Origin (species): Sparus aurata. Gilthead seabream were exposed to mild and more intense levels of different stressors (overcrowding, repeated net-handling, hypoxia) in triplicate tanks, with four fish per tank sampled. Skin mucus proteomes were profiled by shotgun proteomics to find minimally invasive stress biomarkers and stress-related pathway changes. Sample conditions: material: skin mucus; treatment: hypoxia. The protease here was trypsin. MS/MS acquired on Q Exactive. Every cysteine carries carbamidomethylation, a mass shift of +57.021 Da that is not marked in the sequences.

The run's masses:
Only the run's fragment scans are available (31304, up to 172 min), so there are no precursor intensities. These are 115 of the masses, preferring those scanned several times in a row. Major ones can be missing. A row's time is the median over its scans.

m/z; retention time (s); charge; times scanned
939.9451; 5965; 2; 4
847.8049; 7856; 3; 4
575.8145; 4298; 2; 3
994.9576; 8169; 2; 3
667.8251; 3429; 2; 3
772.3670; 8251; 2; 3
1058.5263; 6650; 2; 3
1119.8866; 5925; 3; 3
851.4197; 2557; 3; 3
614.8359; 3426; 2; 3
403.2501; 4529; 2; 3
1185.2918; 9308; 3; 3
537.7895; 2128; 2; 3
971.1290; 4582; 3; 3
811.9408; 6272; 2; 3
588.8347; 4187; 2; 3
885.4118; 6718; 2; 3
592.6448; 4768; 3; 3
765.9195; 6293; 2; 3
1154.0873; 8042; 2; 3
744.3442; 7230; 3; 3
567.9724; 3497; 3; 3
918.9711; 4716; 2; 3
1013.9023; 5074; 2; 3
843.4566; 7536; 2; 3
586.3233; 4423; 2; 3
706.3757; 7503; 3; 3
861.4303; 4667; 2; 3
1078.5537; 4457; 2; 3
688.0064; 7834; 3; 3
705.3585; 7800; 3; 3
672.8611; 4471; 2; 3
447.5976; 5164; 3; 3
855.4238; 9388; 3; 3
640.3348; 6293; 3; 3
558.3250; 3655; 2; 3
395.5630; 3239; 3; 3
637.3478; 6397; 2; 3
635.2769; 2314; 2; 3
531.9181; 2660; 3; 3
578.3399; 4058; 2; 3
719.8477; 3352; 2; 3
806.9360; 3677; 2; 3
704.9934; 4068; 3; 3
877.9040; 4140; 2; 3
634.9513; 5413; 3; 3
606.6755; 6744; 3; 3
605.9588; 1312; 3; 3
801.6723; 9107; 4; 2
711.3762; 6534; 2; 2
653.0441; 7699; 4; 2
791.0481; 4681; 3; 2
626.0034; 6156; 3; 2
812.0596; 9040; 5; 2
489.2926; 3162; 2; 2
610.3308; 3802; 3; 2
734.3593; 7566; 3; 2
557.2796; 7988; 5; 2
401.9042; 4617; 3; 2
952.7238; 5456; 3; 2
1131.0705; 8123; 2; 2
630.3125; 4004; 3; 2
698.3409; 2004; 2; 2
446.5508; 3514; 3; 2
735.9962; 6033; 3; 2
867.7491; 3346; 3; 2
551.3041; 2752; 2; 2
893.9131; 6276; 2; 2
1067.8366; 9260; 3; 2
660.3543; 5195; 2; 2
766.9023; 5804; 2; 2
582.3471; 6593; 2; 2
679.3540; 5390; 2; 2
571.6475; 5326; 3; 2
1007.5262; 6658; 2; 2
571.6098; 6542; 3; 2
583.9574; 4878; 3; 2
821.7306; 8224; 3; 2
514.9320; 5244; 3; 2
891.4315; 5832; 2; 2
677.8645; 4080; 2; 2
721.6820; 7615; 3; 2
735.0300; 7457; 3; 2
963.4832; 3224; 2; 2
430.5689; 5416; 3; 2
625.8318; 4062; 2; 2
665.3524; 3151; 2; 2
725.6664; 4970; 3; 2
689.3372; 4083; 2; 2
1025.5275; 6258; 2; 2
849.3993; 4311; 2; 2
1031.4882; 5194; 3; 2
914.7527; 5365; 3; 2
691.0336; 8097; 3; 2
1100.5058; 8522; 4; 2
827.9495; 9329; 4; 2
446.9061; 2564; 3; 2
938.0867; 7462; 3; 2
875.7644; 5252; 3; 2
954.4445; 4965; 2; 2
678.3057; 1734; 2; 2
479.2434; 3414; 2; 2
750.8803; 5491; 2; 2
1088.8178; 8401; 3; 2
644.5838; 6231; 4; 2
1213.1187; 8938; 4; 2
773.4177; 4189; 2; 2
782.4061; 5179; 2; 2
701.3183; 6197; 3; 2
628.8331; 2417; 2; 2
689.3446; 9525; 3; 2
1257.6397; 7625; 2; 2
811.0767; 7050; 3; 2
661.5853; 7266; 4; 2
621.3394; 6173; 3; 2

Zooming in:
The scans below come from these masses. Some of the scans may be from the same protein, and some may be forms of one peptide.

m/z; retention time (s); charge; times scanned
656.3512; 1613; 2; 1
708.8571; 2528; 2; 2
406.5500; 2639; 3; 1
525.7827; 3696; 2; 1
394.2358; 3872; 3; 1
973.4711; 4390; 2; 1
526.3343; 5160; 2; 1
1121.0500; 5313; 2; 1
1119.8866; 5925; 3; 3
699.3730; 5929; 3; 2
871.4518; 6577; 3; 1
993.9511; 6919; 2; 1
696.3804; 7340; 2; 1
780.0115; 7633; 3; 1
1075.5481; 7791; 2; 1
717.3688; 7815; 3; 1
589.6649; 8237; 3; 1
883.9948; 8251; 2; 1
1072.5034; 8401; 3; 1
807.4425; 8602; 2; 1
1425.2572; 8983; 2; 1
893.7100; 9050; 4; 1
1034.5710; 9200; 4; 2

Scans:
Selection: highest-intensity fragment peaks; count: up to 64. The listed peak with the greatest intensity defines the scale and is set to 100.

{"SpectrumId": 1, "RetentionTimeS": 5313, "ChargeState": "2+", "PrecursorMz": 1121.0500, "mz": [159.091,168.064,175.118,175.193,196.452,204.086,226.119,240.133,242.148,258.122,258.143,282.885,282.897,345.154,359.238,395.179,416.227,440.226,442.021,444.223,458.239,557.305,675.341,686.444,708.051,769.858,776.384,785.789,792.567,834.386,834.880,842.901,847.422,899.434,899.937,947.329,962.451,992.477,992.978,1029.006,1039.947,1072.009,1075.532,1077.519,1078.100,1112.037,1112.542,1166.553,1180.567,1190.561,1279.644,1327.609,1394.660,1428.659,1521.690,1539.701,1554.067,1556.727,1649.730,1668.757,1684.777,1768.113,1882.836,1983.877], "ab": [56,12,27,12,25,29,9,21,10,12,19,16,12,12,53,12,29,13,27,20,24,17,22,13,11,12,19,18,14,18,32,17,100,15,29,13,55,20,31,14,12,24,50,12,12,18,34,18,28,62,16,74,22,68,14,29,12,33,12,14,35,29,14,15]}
Peptide: VSAWLQQTHDIDATSNDLAR
Confidence in the match: firm
From: Oxysterol-binding protein (LOC115575913, A0A671TYZ2)
Labelled peaks: y1 (175.118); y3 (359.238); y6 (675.341); y7 (776.384); y8 (847.422); y9 (962.451); y10 (1075.532); y11 (1190.561); y12 (1327.609); y13 (1428.659); y14 (1556.727); y15 (1684.777); y15²⁺ (842.901); y16²⁺ (899.434); y17²⁺ (992.477); b3 (258.143); b4 (444.223); b5 (557.305); b10 (1166.553); b11 (1279.644); b12 (1394.660); b17 (1882.836); y14-NH3 (1539.701); y14-H2O²⁺ (769.858); y15-NH3²⁺ (834.386); b3-H2O (240.133); a4 (416.227); parent-H2O²⁺ (1112.037); parent-NH3²⁺ (1112.542); LQ internal (242.148); AW internal (258.122); SAW internal (345.154); SAWL internal (458.239); immonium W (159.091); y15-NH3²⁺ isotope (834.880); y16²⁺ isotope (899.937); y17²⁺ isotope (992.978)

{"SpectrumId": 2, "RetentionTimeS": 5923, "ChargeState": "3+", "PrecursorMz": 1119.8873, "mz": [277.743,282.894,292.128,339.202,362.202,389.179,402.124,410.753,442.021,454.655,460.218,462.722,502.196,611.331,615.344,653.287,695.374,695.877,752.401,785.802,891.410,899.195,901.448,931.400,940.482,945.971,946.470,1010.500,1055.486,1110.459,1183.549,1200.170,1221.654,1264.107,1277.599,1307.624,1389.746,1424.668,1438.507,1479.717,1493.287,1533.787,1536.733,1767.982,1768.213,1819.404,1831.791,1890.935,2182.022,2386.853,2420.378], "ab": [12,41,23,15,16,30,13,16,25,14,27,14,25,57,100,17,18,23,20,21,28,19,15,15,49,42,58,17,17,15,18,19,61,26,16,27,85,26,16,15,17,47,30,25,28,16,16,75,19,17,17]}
Peptide: ATLPQYASSASVYQPEMGSPAPAITSHPGVTNK
Confidence in the match: good
From: Oxysterol-binding protein (LOC115575913, A0A671TYZ2)
Labelled peaks: y3 (362.202); y6 (615.344); y7 (752.401); y9 (940.482); y12 (1221.654); y12²⁺ (611.331); y14 (1389.746); y14²⁺ (695.374); y16 (1533.787); y19 (1890.935); y19²⁺ (945.971); y30²⁺ (1536.733); b9-H2O (901.448); QY internal (292.128); LPQ internal (339.202); PQY internal (389.179); PQYA internal (460.218); PEMGS internal (502.196); y14²⁺ isotope (695.877); y19²⁺ isotope (946.470)

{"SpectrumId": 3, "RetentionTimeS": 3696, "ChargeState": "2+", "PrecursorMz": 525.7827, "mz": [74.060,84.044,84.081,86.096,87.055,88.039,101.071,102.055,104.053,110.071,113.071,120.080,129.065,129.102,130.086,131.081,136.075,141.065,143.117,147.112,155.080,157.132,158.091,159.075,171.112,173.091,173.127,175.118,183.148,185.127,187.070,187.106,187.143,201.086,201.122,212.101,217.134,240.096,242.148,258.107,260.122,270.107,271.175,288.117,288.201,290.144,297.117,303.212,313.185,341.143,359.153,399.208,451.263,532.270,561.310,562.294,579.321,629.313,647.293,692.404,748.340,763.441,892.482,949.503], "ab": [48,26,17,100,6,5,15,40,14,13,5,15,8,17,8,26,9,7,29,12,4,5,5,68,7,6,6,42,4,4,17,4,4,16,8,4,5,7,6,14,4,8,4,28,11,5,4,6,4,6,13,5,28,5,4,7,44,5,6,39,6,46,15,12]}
Peptide: TGEALQYLR
Confidence in the match: firm
From: VWFA domain-containing protein (A0A671VBJ5)
Labelled peaks: y1 (175.118); y2 (288.201); y3 (451.263); y4 (579.321); y5 (692.404); y6 (763.441); y7 (892.482); y8 (949.503); b2 (159.075); b3 (288.117); b4 (359.153); y1-NH3 (158.091); y2-NH3 (271.175); y4-H2O (561.310); y4-NH3 (562.294); b2-H2O (141.065); b3-H2O (270.107); b4-H2O (341.143); a1 (74.060); a2 (131.081); a3 (260.122); AL-CO internal (157.132); EA-CO internal (173.091); AL internal (185.127); GE internal (187.070); EA internal (201.086); GEA-H2O internal (240.096); LQ internal (242.148); GEA internal (258.107); ALQ internal (313.185); immonium E-H2O (84.044); immonium L/I (86.096); immonium Q (101.071); immonium E (102.055); immonium Y (136.075)

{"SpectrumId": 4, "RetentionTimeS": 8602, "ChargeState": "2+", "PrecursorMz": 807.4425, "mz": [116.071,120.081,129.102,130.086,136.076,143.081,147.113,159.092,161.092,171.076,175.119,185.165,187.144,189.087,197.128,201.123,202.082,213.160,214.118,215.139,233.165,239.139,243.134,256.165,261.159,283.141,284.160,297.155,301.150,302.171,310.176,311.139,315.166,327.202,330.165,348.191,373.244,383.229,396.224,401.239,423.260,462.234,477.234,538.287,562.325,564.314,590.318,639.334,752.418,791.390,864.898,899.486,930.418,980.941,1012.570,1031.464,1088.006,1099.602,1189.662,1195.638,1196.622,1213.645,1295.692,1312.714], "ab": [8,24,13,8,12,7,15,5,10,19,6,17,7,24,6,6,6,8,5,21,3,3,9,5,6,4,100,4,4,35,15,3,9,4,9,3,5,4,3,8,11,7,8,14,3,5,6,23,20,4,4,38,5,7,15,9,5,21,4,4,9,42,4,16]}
Peptide: STLVNSLFLTDLYK
Confidence in the match: good
Close rivals: STLVNSLFLTDIYK (speculative)
These differ only by I and L, which have the same mass.
From: Septin-type G domain-containing protein (septin4b, A0A671WZY4)
Labelled peaks under the best match: y1 (147.113); y2 (310.176); y3 (423.260); y4 (538.287); y5 (639.334); y6 (752.418); y7 (899.486); y8 (1012.570); y9 (1099.602); y10 (1213.645); y11 (1312.714); b2 (189.087); b3 (302.171); b4 (401.239); y1-H2O (129.102); y1-NH3 (130.086); y10-H2O (1195.638); y10-NH3 (1196.622); y11-NH3 (1295.692); b2-H2O (171.076); b3-H2O (284.160); b4-H2O (383.229); a2 (161.092); a4 (373.244); LV-CO internal (185.165); TL-CO internal (187.144); TL-H2O internal (197.128); SL internal (201.123); NS internal (202.082); LV internal (213.160); VN internal (214.118); TL internal (215.139); LF-CO internal (233.165); LF internal (261.159); VNS-H2O internal (283.141); NSL-H2O internal (297.155); VNS internal (301.150); NSL internal (315.166); LVN internal (327.202); LTD internal (330.165); SLF internal (348.191); NSLF internal (462.234); FLTD internal (477.234); immonium F (120.081); immonium Y (136.076)

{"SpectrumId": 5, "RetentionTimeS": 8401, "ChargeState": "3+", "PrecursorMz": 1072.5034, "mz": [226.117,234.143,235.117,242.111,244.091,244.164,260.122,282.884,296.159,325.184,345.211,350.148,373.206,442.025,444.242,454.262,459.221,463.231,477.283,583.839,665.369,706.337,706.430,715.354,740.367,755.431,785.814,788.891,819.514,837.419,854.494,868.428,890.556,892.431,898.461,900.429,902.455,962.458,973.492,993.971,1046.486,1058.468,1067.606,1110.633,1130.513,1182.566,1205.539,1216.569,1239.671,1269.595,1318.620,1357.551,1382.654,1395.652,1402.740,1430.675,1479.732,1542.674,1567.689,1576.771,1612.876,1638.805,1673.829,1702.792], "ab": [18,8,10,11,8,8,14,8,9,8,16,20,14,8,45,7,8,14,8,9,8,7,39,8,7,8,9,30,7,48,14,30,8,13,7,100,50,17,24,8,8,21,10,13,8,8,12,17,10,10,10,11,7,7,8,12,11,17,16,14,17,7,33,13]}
Peptide: FPHYVAPMDPQVCPPPLSSSQSMISSLDK
Confidence in the match: good
From: Oxysterol-binding protein (LOC115575913, A0A671TYZ2)
Labelled peaks: y11 (1182.566); y12 (1269.595); y14 (1479.732); y14²⁺ (740.367); y15 (1576.771); y15²⁺ (788.891); y16 (1673.829); y16²⁺ (837.419); b6 (715.354); b9 (1058.468); b12 (1382.654); b13 (1542.674); y4-H2O (444.242); PQV internal (325.184)

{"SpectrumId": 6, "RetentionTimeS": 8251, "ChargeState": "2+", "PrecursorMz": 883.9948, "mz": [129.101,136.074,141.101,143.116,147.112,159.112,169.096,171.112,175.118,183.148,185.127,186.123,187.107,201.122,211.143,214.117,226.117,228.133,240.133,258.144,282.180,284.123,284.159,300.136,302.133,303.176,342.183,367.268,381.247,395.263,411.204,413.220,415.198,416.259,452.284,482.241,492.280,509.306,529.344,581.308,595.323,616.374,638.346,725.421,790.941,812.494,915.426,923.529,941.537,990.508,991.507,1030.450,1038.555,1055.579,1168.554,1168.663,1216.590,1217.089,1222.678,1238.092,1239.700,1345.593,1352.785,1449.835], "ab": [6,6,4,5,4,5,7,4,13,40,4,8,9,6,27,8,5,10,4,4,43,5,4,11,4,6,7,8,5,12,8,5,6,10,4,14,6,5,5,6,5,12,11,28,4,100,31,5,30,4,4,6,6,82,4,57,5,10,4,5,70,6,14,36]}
Peptide: VSMPIALNEPVSLLQR
Confidence in the match: firm
From: Oxysterol-binding protein (LOC115575913, A0A671TYZ2)
Labelled peaks: y1 (175.118); y2 (303.176); y3 (416.259); y4 (529.344); y5 (616.374); y7 (812.494); y8 (941.537); y9 (1055.579); y10 (1168.663); y11 (1239.700); y12 (1352.785); y13 (1449.835); y13²⁺ (725.421); y14²⁺ (790.941); b2 (187.107); b4 (415.198); y8-H2O (923.529); y9-NH3 (1038.555); y11-NH3 (1222.678); b2-H2O (169.096); b3-H2O (300.136); b6-H2O (581.308); a2 (159.112); PI-CO internal (183.148); IA internal (185.127); SL internal (201.122); PI internal (211.143); LN internal (228.133); PIA internal (282.180); PVS internal (284.159); MPI internal (342.183); PIAL internal (395.263); MPIA internal (413.220); PIALN internal (509.306); PIALNE internal (638.346)

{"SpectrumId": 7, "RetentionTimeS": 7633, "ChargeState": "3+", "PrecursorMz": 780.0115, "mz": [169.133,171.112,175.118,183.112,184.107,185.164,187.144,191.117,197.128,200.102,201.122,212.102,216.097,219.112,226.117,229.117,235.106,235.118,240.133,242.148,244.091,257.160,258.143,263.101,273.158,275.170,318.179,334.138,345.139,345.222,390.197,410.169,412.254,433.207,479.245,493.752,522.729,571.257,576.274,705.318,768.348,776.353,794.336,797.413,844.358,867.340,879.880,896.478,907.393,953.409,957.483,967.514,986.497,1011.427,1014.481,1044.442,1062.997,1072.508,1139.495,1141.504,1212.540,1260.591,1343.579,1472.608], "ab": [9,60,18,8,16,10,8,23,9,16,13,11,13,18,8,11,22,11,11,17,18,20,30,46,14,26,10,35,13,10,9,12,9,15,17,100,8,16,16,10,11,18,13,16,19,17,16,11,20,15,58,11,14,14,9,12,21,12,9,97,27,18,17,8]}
Peptide: VAFDFATNEMAPHMAEWDQK
Confidence in the match: firm
From: Isobutyryl-CoA dehydrogenase, mitochondrial (ACAD8, A0A671WP00)
Labelled peaks: y2 (275.170); y3 (390.197); y4 (576.274); y5 (705.318); y6 (776.353); y7 (907.393); y8 (1044.442); y8²⁺ (522.729); y9 (1141.504); y9²⁺ (571.257); y10 (1212.540); y11 (1343.579); y14²⁺ (844.358); y15²⁺ (879.880); y16²⁺ (953.409); b2 (171.112); b3 (318.179); b4 (433.207); y2-H2O (257.160); y2-NH3 (258.143); AFD internal (334.138); TNE internal (345.139); FDF internal (410.169)
Probable second peptide in the scan: AQLQQVEVALSTDPENEDLLK/3 at m/z 780.74, with b2 (200.102); b7 (797.413); b8 (896.478); y8 (957.483); b9 (967.514); y9 (1072.508); y11 (1260.591)

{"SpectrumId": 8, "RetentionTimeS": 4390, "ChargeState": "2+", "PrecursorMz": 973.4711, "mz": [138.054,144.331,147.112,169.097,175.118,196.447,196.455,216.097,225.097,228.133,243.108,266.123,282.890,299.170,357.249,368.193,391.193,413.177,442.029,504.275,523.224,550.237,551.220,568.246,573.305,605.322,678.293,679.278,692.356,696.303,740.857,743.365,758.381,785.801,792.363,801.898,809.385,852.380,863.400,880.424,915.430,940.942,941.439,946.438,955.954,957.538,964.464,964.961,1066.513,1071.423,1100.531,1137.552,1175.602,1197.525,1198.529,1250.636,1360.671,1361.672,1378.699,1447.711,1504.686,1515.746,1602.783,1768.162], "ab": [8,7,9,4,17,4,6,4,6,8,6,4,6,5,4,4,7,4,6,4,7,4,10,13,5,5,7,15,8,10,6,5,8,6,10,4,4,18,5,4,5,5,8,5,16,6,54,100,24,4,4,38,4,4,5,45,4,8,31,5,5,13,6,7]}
Peptide: QNTSHQLATLCSTLSER
Confidence in the match: firm
From: Oxysterol-binding protein (LOC115575913, A0A671TYZ2)
Labelled peaks: y1 (175.118); y3 (391.193); y4 (504.275); y5 (605.322); y6 (692.356); y7 (852.380); y9 (1066.513); y10 (1137.552); y11 (1250.636); y12 (1378.699); y13 (1515.746); y13²⁺ (758.381); y14 (1602.783); y14²⁺ (801.898); b2 (243.108); b5 (568.246); b6 (696.303); b7 (809.385); b8 (880.424); y12-NH3 (1361.672); b2-H2O (225.097); b4-H2O (413.177); b5-H2O (550.237); b5-NH3 (551.220); b6-H2O (678.293); b6-NH3 (679.278); b7-NH3 (792.363); b8-NH3 (863.400); parent-H2O²⁺ (964.464); parent-NH3²⁺ (964.961); NT internal (216.097); HQ internal (266.123)

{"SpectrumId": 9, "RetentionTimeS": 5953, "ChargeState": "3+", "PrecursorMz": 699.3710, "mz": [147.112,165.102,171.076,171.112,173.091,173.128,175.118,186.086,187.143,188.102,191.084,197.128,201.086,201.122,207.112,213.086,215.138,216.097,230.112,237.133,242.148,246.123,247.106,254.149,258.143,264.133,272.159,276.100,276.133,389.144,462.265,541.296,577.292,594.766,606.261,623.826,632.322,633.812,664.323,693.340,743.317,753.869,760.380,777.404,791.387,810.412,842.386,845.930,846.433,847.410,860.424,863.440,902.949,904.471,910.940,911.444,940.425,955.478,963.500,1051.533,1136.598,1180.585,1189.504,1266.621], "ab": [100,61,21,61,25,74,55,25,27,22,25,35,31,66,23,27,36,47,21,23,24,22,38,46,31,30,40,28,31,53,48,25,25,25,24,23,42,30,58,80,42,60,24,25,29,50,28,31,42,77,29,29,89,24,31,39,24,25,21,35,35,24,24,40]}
Peptide: GITVSLGHSVANLSQAEDAVK
Confidence in the match: good
From: N-acetylglucosamine-6-phosphate deacetylase (AMDHD2, A0A671VQU3)
Labelled peaks: y1 (147.112); y6 (632.322); y7 (760.380); y8 (847.410); y17²⁺ (863.440); y19²⁺ (963.500); b2 (171.112); b3 (272.159); b12 (1136.598); b3-H2O (254.149); SLG internal (258.143)
Probable second peptide in the scan: QYNALTERDDILSDVTSR/3 at m/z 699.35, with y1 (175.118); y4 (462.265); y5 (577.292); y6 (664.323); y7 (777.404)

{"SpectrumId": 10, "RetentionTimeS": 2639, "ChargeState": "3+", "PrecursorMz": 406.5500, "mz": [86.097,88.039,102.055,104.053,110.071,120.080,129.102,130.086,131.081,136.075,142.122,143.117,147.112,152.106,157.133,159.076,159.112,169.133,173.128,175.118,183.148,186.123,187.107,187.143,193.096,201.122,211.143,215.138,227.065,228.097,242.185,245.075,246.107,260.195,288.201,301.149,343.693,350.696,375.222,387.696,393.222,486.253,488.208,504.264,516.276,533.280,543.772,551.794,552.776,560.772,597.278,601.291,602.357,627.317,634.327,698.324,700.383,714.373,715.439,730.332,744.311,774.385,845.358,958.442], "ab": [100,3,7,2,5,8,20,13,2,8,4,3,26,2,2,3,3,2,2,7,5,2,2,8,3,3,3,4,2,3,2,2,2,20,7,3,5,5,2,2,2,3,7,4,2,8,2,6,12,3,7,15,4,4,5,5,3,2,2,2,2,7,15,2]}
Peptide: LTRDDIEDLK
Confidence in the match: good
Close rivals: VSSAVFSHDLR (speculative)
More than one peptide fits the precursor and some of the fragments.
From: tRNA (adenine(58)-N(1))-methyltransferase non-catalytic subunit TRM6 (TRMT6, A0A671U5F9)
Labelled peaks under the best match: y1 (147.112); y2 (260.195); y3 (375.222); y4 (504.264); y9²⁺ (552.776); b2 (215.138); b3²⁺ (186.123); b5 (601.291); b5²⁺ (301.149); b6 (714.373); b8 (958.442); y1-H2O (129.102); y1-NH3 (130.086); y2-H2O (242.185); y4-H2O (486.253); y9-H2O²⁺ (543.772); a2 (187.143); ED-H2O internal (227.065); ED internal (245.075); TRDD internal (488.208); immonium L/I (86.097); immonium D (88.039); immonium E (102.055)

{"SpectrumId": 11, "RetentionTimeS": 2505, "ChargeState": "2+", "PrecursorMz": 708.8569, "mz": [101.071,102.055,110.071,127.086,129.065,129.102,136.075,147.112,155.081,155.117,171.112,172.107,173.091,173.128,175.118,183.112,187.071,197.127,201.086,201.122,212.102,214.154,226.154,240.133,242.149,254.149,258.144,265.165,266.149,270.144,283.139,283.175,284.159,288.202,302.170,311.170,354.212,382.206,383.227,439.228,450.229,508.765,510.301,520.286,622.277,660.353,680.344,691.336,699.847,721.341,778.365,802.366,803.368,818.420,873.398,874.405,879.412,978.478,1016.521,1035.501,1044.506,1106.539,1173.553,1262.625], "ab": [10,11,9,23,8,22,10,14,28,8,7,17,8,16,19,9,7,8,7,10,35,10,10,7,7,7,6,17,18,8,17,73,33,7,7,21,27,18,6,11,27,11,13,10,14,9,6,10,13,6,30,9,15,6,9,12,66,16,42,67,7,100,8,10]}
Peptide: AVSGGPIMHQYTR
Confidence in the match: tentative
From: Kynurenine--oxoglutarate transaminase 3 (KYAT1, A0A671W3U3), if the peptide is right
Labelled peaks: y1 (175.118); y3 (439.228); b2 (171.112); b3 (258.144); b10 (978.478); b3-H2O (240.133); parent-H2O²⁺ (699.847); immonium Q (101.071); immonium H (110.071); immonium Y (136.075)

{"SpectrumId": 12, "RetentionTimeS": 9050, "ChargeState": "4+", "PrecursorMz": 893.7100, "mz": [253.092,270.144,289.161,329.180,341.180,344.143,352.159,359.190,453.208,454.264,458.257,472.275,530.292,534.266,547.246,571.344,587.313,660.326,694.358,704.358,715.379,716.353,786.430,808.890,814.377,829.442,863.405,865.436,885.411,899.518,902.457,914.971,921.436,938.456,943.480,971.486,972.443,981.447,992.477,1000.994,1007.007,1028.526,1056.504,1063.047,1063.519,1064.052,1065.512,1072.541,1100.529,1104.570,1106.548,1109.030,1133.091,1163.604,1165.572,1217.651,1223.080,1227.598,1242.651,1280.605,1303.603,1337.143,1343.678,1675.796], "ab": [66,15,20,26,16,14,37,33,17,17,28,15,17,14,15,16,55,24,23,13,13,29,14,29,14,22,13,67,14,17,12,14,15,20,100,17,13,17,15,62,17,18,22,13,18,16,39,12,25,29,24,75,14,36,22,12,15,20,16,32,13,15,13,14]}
Peptide: VSTAVISQLLDDLSEDGVLNDLERESILEENR
Confidence in the match: good
From: CARD domain-containing protein (A0A671UWN0)
Labelled peaks: y2 (289.161); y4 (547.246); y5 (660.326); y11²⁺ (694.358); y13²⁺ (808.890); y14²⁺ (865.436); y15²⁺ (914.971); y16²⁺ (943.480); y17²⁺ (1000.994); y18²⁺ (1065.512); y19²⁺ (1109.030); y20²⁺ (1165.572); y21²⁺ (1223.080); y22²⁺ (1280.605); y23²⁺ (1337.143); b4 (359.190); b5 (458.257); b6 (571.344); b8 (786.430); b9 (899.518); b12 (1242.651); y8-H2O (971.486); y17-NH3²⁺ (992.477); y18-H2O²⁺ (1056.504); y19-NH3²⁺ (1100.529); b3-H2O (270.144); b4-H2O (341.180); ISQ internal (329.180); LDD internal (344.143)

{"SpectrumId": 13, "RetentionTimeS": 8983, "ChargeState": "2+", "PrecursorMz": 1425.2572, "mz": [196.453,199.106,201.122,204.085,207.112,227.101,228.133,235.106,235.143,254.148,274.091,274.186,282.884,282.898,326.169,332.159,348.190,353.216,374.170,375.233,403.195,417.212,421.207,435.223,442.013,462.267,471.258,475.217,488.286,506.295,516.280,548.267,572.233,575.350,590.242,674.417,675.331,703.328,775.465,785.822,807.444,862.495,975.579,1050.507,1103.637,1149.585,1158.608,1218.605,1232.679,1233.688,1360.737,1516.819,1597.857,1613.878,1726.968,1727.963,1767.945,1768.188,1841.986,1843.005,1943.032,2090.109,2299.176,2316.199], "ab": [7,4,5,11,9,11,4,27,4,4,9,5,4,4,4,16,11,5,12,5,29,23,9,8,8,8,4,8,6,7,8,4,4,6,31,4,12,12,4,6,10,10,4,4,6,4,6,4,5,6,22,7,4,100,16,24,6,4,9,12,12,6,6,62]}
Peptide: YALSVPEFTDLPGVQEQLSTVLSTVR
Confidence in the match: firm
From: VWFA domain-containing protein (A0A671VBJ5)
Labelled peaks: y2 (274.186); y3 (375.233); y4 (462.267); y5 (575.350); y6 (674.417); y7 (775.465); y8 (862.495); y9 (975.579); y10 (1103.637); y11 (1232.679); y12 (1360.737); y14 (1516.819); y15 (1613.878); y15²⁺ (807.444); y16 (1726.968); y17 (1841.986); y18 (1943.032); y19 (2090.109); y21 (2316.199); y21²⁺ (1158.608); b2 (235.106); b3 (348.190); b4 (435.223); y21-NH3 (2299.176); y21-H2O²⁺ (1149.585); b4-H2O (417.212); b5-H2O (516.280); b11-H2O (1218.605); a2 (207.112); PE-CO internal (199.106); LS internal (201.122); PE internal (227.101); VQ internal (228.133); PGV internal (254.148); VPE internal (326.169); PEF internal (374.170); PEFT internal (475.217); PEFTD internal (590.242); PEFTDL internal (703.328); y11 isotope (1233.688); y16 isotope (1727.963)

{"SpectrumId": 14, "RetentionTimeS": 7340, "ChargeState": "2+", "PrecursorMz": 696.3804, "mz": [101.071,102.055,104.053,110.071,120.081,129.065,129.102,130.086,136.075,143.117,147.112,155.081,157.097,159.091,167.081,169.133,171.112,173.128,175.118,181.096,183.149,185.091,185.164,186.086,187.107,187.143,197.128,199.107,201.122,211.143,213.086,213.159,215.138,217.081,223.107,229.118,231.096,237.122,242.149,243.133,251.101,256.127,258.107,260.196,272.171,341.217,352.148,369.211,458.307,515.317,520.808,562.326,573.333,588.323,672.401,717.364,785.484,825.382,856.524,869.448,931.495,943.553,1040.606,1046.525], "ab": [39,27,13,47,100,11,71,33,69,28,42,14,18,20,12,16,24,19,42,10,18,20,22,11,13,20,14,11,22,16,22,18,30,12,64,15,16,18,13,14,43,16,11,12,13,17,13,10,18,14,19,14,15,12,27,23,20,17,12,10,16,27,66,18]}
Peptide: SYTPSALVDLVAR
Confidence in the match: firm
From: Elongator complex protein 3 (ELP3, A0A671WU66)
Labelled peaks: y1 (175.118); y4 (458.307); y5 (573.333); y6 (672.401); y7 (785.484); y8 (856.524); y9 (943.553); y10 (1040.606); y10²⁺ (520.808); b2 (251.101); b3 (352.148); y11-H2O²⁺ (562.326); a2 (223.107); PSA internal (256.127); PSAL internal (369.211); immonium Y (136.075)

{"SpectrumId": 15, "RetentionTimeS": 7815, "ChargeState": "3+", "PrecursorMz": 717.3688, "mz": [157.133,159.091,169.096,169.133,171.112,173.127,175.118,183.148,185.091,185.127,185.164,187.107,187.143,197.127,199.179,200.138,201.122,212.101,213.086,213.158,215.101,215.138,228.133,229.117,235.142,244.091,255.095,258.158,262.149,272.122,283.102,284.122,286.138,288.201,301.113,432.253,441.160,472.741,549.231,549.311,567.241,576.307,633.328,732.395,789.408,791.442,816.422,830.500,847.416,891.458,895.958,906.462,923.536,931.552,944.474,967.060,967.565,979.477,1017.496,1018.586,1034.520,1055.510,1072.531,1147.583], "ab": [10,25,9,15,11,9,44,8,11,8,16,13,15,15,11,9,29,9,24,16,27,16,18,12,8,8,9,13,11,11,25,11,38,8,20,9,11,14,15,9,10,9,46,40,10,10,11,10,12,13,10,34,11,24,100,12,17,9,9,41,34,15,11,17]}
Peptide: AAELGFGGIYVQPDVGGSGLSR
Confidence in the match: firm
From: Isobutyryl-CoA dehydrogenase, mitochondrial (ACAD8, A0A671WP00)
Labelled peaks: y1 (175.118); y2 (262.149); y4 (432.253); y6 (576.307); y7 (633.328); y8 (732.395); y9 (847.416); y10 (944.474); y10²⁺ (472.741); y11 (1072.531); b3 (272.122); b9 (816.422); b10 (979.477); y11-NH3 (1055.510); GGI internal (228.133)

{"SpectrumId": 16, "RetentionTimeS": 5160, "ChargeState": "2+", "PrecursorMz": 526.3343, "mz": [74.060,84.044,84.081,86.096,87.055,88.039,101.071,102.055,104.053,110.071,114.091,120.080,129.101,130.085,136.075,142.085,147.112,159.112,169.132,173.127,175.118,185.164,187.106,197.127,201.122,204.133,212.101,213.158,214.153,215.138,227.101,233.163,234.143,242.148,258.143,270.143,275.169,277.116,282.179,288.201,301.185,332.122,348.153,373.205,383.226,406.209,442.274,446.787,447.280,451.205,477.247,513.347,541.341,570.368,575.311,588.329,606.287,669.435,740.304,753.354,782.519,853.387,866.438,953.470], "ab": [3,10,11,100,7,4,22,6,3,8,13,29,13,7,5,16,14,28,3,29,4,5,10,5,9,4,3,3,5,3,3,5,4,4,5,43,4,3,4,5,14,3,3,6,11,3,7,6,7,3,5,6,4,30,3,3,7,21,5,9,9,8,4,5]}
Peptide: (ac)-VQLVGPLRK
Confidence in the match: firm
From: SUMO-activating enzyme subunit 2 (UBA2, A0A671UV35)
Labelled peaks: y1 (147.112); y4 (513.347); y5 (570.368); y6 (669.435); y7 (782.519); b1 (142.085); b2 (270.143); b3 (383.226); y1-H2O (129.101); y1-NH3 (130.085); y8-NH3²⁺ (447.280); a1 (114.091); a2 (242.148); LV-CO internal (185.164); LV internal (213.158); immonium Q-NH3 (84.044); immonium K-NH3 (84.081); immonium L/I (86.096); immonium Q (101.071)

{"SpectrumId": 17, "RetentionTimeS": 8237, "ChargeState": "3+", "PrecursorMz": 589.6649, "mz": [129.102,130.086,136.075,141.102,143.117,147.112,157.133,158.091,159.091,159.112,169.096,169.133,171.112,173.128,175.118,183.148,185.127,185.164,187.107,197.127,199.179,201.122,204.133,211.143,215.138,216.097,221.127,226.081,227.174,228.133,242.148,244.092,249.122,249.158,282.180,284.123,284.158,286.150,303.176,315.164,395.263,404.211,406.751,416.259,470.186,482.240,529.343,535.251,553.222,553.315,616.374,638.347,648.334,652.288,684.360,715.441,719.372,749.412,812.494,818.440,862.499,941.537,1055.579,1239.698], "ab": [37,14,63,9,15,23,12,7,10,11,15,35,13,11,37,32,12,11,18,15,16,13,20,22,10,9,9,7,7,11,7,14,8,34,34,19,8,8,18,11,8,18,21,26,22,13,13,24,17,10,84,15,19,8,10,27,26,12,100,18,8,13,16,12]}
The same neutral mass as scan 6, at another charge and at about the same time. Shared peaks include that scan's y2, y3, y4, y5, y7, y8, y9 and y11.
Peptide: VSMPIALNEPVSLLQR
Confidence in the match: firm
From: Oxysterol-binding protein (LOC115575913, A0A671TYZ2)
Labelled peaks: y1 (175.118); y2 (303.176); y3 (416.259); y4 (529.343); y5 (616.374); y6 (715.441); y7 (812.494); y7²⁺ (406.751); y8 (941.537); y9 (1055.579); y11 (1239.698); b2 (187.107); y1-NH3 (158.091); y2-NH3 (286.150); b2-H2O (169.096); a2 (159.112); PIA internal (282.180); PVS internal (284.158); PIAL internal (395.263); PIALNE internal (638.347)
Probable second peptide in the scan: LYPADADTVVAIMAEGK/3 at m/z 588.63, with y1 (147.112); y2 (204.133); y4 (404.211); y5 (535.251); y6 (648.334); y7 (719.372); y8 (818.440)

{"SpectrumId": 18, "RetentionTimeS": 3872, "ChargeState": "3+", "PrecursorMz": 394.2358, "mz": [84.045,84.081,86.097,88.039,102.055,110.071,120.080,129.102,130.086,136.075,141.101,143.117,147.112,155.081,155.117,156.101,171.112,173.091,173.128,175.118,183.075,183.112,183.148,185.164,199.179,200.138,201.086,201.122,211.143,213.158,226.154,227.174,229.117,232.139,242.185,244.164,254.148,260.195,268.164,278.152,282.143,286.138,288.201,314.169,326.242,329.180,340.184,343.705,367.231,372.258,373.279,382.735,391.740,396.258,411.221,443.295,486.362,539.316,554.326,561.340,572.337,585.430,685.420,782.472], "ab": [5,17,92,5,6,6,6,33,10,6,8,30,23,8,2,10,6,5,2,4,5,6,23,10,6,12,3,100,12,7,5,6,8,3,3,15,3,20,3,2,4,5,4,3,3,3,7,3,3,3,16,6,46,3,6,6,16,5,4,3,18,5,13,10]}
Peptide: DIGLPLEAKPK
Confidence in the match: firm
From: Endothelial differentiation-related factor 1 (EDF1, A0A671VDY7)
Labelled peaks: y1 (147.112); y2 (244.164); y3 (372.258); y4 (443.295); y5 (572.337); y6 (685.420); y7 (782.472); y7²⁺ (391.740); b2 (229.117); b3 (286.138); y1-H2O (129.102); y1-NH3 (130.086); y2-H2O (226.154); y5-H2O (554.326); y7-H2O²⁺ (382.735); a1 (88.039); a2 (201.122); IG-CO internal (143.117); IG internal (171.112); EA-CO internal (173.091); EA-H2O internal (183.075); LP-CO internal (183.148); AK internal (200.138); EA internal (201.086); LP internal (211.143); GLP internal (268.164); LEA internal (314.169); EAK internal (329.180); PLE internal (340.184); PLEA internal (411.221); PLEAK internal (539.316); immonium E-H2O (84.045); immonium K-NH3 (84.081); immonium L/I (86.097); immonium E (102.055)

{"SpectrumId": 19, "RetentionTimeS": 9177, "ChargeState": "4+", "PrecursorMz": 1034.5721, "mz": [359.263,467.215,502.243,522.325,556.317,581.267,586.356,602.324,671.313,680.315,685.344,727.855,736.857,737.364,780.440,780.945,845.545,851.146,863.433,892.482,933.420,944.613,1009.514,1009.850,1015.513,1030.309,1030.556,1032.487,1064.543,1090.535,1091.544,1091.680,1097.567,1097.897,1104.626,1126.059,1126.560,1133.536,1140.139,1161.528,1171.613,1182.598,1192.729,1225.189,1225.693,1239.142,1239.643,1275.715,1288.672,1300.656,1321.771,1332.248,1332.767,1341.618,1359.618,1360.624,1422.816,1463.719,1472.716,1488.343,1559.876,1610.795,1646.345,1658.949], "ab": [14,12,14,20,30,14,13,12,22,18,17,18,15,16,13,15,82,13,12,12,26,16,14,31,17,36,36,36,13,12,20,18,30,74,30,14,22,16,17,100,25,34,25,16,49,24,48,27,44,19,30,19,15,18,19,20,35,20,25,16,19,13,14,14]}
Peptide: VMDRPGNYVEPTIITGLAHDALIVHTETFVPILYVLK
Confidence in the match: good
From: aldehyde dehydrogenase (NAD(+)) (ALDH7A1, A0A671URL5)
Labelled peaks: y3 (359.263); y4 (522.325); y7 (845.545); y8 (944.613); y9 (1091.680); y10 (1192.729); y11 (1321.771); y12 (1422.816); y13 (1559.876); y13²⁺ (780.440); y14 (1658.949); y19²⁺ (1104.626); y20²⁺ (1140.139); y22²⁺ (1225.189); y23²⁺ (1275.715); y24²⁺ (1332.248); b4 (502.243); b8 (933.420); b8²⁺ (467.215); b9 (1032.487); b10 (1161.528); b10²⁺ (581.267); b12 (1359.618); b12²⁺ (680.315); b13 (1472.716); b13²⁺ (736.857); b20²⁺ (1090.535); b21²⁺ (1126.059); b22²⁺ (1182.598); b23²⁺ (1239.142); b24²⁺ (1288.672); b28³⁺ (1015.513); b29³⁺ (1064.543); b30³⁺ (1097.567); b12-H2O (1341.618); b12-H2O²⁺ (671.313); b13-H2O²⁺ (727.855); b16-H2O²⁺ (863.433); a10 (1133.536); parent-NH3⁴⁺ (1030.309); PILYV internal (586.356); b13²⁺ isotope (737.364); y13²⁺ isotope (780.945); parent-NH3⁴⁺ isotope (1030.556); b30³⁺ isotope (1097.897); b21²⁺ isotope (1126.560); b23²⁺ isotope (1239.643); b12 isotope (1360.624)

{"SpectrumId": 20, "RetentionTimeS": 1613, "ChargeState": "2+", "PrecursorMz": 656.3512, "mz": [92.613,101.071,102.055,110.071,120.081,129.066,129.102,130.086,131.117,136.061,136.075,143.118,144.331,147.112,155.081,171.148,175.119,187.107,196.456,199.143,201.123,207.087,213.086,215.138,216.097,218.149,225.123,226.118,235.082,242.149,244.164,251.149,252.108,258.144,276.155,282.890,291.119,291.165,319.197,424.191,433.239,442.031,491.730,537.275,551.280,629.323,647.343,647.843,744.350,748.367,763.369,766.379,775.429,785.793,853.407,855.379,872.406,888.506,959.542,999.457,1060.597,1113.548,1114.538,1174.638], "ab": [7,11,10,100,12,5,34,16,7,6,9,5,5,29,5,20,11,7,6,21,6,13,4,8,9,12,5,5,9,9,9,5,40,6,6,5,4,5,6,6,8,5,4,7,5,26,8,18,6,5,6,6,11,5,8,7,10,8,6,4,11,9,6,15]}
Peptide: HNTALTQLNTAK
Confidence in the match: firm
From: Structural maintenance of chromosomes protein (SMC4, A0A671UXY6)
Labelled peaks: y1 (147.112); y2 (218.149); y3 (319.197); y4 (433.239); y7 (775.429); y8 (888.506); y9 (959.542); y10 (1060.597); y11 (1174.638); b2 (252.108); b4 (424.191); b5 (537.275); b7 (766.379); y1-H2O (129.102); y1-NH3 (130.086); y2-NH3 (201.123); b2-NH3 (235.082); b7-H2O (748.367); parent-H2O²⁺ (647.343); parent-NH3²⁺ (647.843); LT internal (215.138); NT internal (216.097); QL internal (242.149); immonium Q (101.071); immonium H (110.071)

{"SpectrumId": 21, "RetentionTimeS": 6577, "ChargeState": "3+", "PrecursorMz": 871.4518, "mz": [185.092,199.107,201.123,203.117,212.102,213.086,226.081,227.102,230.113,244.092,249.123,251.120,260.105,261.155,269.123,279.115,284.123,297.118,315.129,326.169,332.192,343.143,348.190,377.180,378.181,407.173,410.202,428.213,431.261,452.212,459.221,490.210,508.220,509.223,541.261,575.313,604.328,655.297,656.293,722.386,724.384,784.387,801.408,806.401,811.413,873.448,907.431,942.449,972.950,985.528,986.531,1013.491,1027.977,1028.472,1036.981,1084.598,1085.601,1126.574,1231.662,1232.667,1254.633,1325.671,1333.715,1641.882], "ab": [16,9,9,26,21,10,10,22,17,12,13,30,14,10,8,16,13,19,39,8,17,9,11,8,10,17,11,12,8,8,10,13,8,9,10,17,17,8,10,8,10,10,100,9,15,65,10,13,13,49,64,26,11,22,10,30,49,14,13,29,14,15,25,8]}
Peptide: no reliable match

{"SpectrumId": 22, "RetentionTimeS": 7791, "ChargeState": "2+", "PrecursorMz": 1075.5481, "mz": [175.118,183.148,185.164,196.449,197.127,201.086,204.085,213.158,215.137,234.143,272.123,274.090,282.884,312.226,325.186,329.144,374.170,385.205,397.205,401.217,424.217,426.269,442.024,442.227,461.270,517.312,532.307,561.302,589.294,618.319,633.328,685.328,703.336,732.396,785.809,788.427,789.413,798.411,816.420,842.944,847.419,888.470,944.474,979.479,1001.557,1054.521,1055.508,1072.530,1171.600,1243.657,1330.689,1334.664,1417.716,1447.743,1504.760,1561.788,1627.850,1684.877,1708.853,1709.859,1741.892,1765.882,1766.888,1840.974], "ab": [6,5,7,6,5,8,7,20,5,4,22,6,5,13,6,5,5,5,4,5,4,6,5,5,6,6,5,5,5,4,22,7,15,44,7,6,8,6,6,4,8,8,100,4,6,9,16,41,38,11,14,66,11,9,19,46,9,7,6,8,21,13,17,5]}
Same neutral mass as scan 15, at another charge and at about the same time. Recurring here: scan 15's b9, b10, y1, y7, y8, y9, y10 and y11.
Peptide: AAELGFGGIYVQPDVGGSGLSR
Confidence in the match: firm
From: Isobutyryl-CoA dehydrogenase, mitochondrial (ACAD8, A0A671WP00)
Labelled peaks: y1 (175.118); y7 (633.328); y8 (732.396); y9 (847.419); y10 (944.474); y11 (1072.530); y12 (1171.600); y13 (1334.664); y14 (1447.743); y15 (1504.760); y16 (1561.788); y17 (1708.853); y18 (1765.882); b3 (272.123); b4 (385.205); b5 (442.227); b6 (589.294); b8 (703.336); b9 (816.420); b10 (979.479); y11-H2O (1054.521); y11-NH3 (1055.508); b5-H2O (424.217); b8-H2O (685.328); b9-H2O (798.411); a6 (561.302); a9 (788.427); AE internal (201.086); VQP internal (325.186); DVGG internal (329.144); y17 isotope (1709.859); y18 isotope (1766.888)

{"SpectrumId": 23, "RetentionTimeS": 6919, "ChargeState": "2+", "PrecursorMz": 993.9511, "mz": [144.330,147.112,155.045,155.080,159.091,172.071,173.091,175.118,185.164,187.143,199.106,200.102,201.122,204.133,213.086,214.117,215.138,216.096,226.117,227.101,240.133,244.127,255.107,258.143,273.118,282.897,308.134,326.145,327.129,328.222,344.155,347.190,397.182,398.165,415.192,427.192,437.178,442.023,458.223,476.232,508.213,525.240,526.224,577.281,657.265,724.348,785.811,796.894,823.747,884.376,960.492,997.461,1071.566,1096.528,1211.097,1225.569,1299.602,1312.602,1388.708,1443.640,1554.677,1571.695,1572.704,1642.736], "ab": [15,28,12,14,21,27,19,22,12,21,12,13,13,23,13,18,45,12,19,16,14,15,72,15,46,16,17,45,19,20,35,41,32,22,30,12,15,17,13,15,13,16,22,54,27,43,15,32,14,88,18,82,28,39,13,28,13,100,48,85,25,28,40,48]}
Peptide: no peptide assigned
Part of the spectrum fits: GNTAAQMSEVLCFTEAEK/2 at m/z 993.45, with y1 (147.112); b2 (172.071); b3 (273.118); b4 (344.155); y3 (347.190); b5 (415.192); y4 (476.232); y5 (577.281); y6 (724.348); y7 (884.376); y8 (997.461); y9 (1096.528); y10 (1225.569); y11 (1312.602); y12 (1443.640); y14 (1642.736)

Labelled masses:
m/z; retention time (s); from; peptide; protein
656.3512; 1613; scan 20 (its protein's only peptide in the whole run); HNTALTQLNTAK; SMC4 (rests on one peptide)
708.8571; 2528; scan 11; AVSGGPIMHQYTR (uncertain); KYAT1, if the peptide is right
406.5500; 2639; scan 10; LTRDDIEDLK; TRMT6
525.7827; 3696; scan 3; TGEALQYLR; VWFA domain-containing protein (A0A671VBJ5)
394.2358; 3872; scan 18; DIGLPLEAKPK; EDF1
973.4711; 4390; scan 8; QNTSHQLATLCSTLSER; Oxysterol-binding protein (A0A671TYZ2)
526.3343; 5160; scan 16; (ac)-VQLVGPLRK; UBA2
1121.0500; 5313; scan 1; VSAWLQQTHDIDATSNDLAR; Oxysterol-binding protein (A0A671TYZ2)
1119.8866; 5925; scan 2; ATLPQYASSASVYQPEMGSPAPAITSHPGVTNK; Oxysterol-binding protein (A0A671TYZ2)
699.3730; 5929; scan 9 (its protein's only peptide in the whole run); GITVSLGHSVANLSQAEDAVK; AMDHD2 (rests on one peptide)
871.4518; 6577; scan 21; not assigned; -
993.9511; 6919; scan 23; not assigned; -
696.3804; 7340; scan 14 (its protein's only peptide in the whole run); SYTPSALVDLVAR; ELP3 (rests on one peptide)
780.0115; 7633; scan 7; VAFDFATNEMAPHMAEWDQK; ACAD8
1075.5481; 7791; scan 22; AAELGFGGIYVQPDVGGSGLSR; ACAD8
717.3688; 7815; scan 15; AAELGFGGIYVQPDVGGSGLSR; ACAD8
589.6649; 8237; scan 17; VSMPIALNEPVSLLQR; Oxysterol-binding protein (A0A671TYZ2)
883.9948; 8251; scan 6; VSMPIALNEPVSLLQR; Oxysterol-binding protein (A0A671TYZ2)
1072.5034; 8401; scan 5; FPHYVAPMDPQVCPPPLSSSQSMISSLDK; Oxysterol-binding protein (A0A671TYZ2)
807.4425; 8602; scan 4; STLVNSLFLTDLYK; septin4b
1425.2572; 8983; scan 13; YALSVPEFTDLPGVQEQLSTVLSTVR; VWFA domain-containing protein (A0A671VBJ5)
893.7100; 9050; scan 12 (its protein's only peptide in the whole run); VSTAVISQLLDDLSEDGVLNDLERESILEENR; CARD domain-containing protein (A0A671UWN0) (rests on one peptide)
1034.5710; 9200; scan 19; VMDRPGNYVEPTIITGLAHDALIVHTETFVPILYVLK; ALDH7A1

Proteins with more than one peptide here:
- Scans 1, 2, 5, 6, 8 and 17: 5 peptides of Oxysterol-binding protein (LOC115575913, A0A671TYZ2). These scans cover residues 4-32, 215-267, 413-429 and 546-561 of its 896 residues.
- Scans 3 and 13: 2 peptides of VWFA domain-containing protein (A0A671VBJ5). These scans cover residues 1041-1049 and 1877-1902 of its 1926 residues.
- Scans 7, 15 and 22: 2 peptides of Isobutyryl-CoA dehydrogenase, mitochondrial (ACAD8, A0A671WP00). These scans cover residues 54-73 and 84-105 of its 419 residues.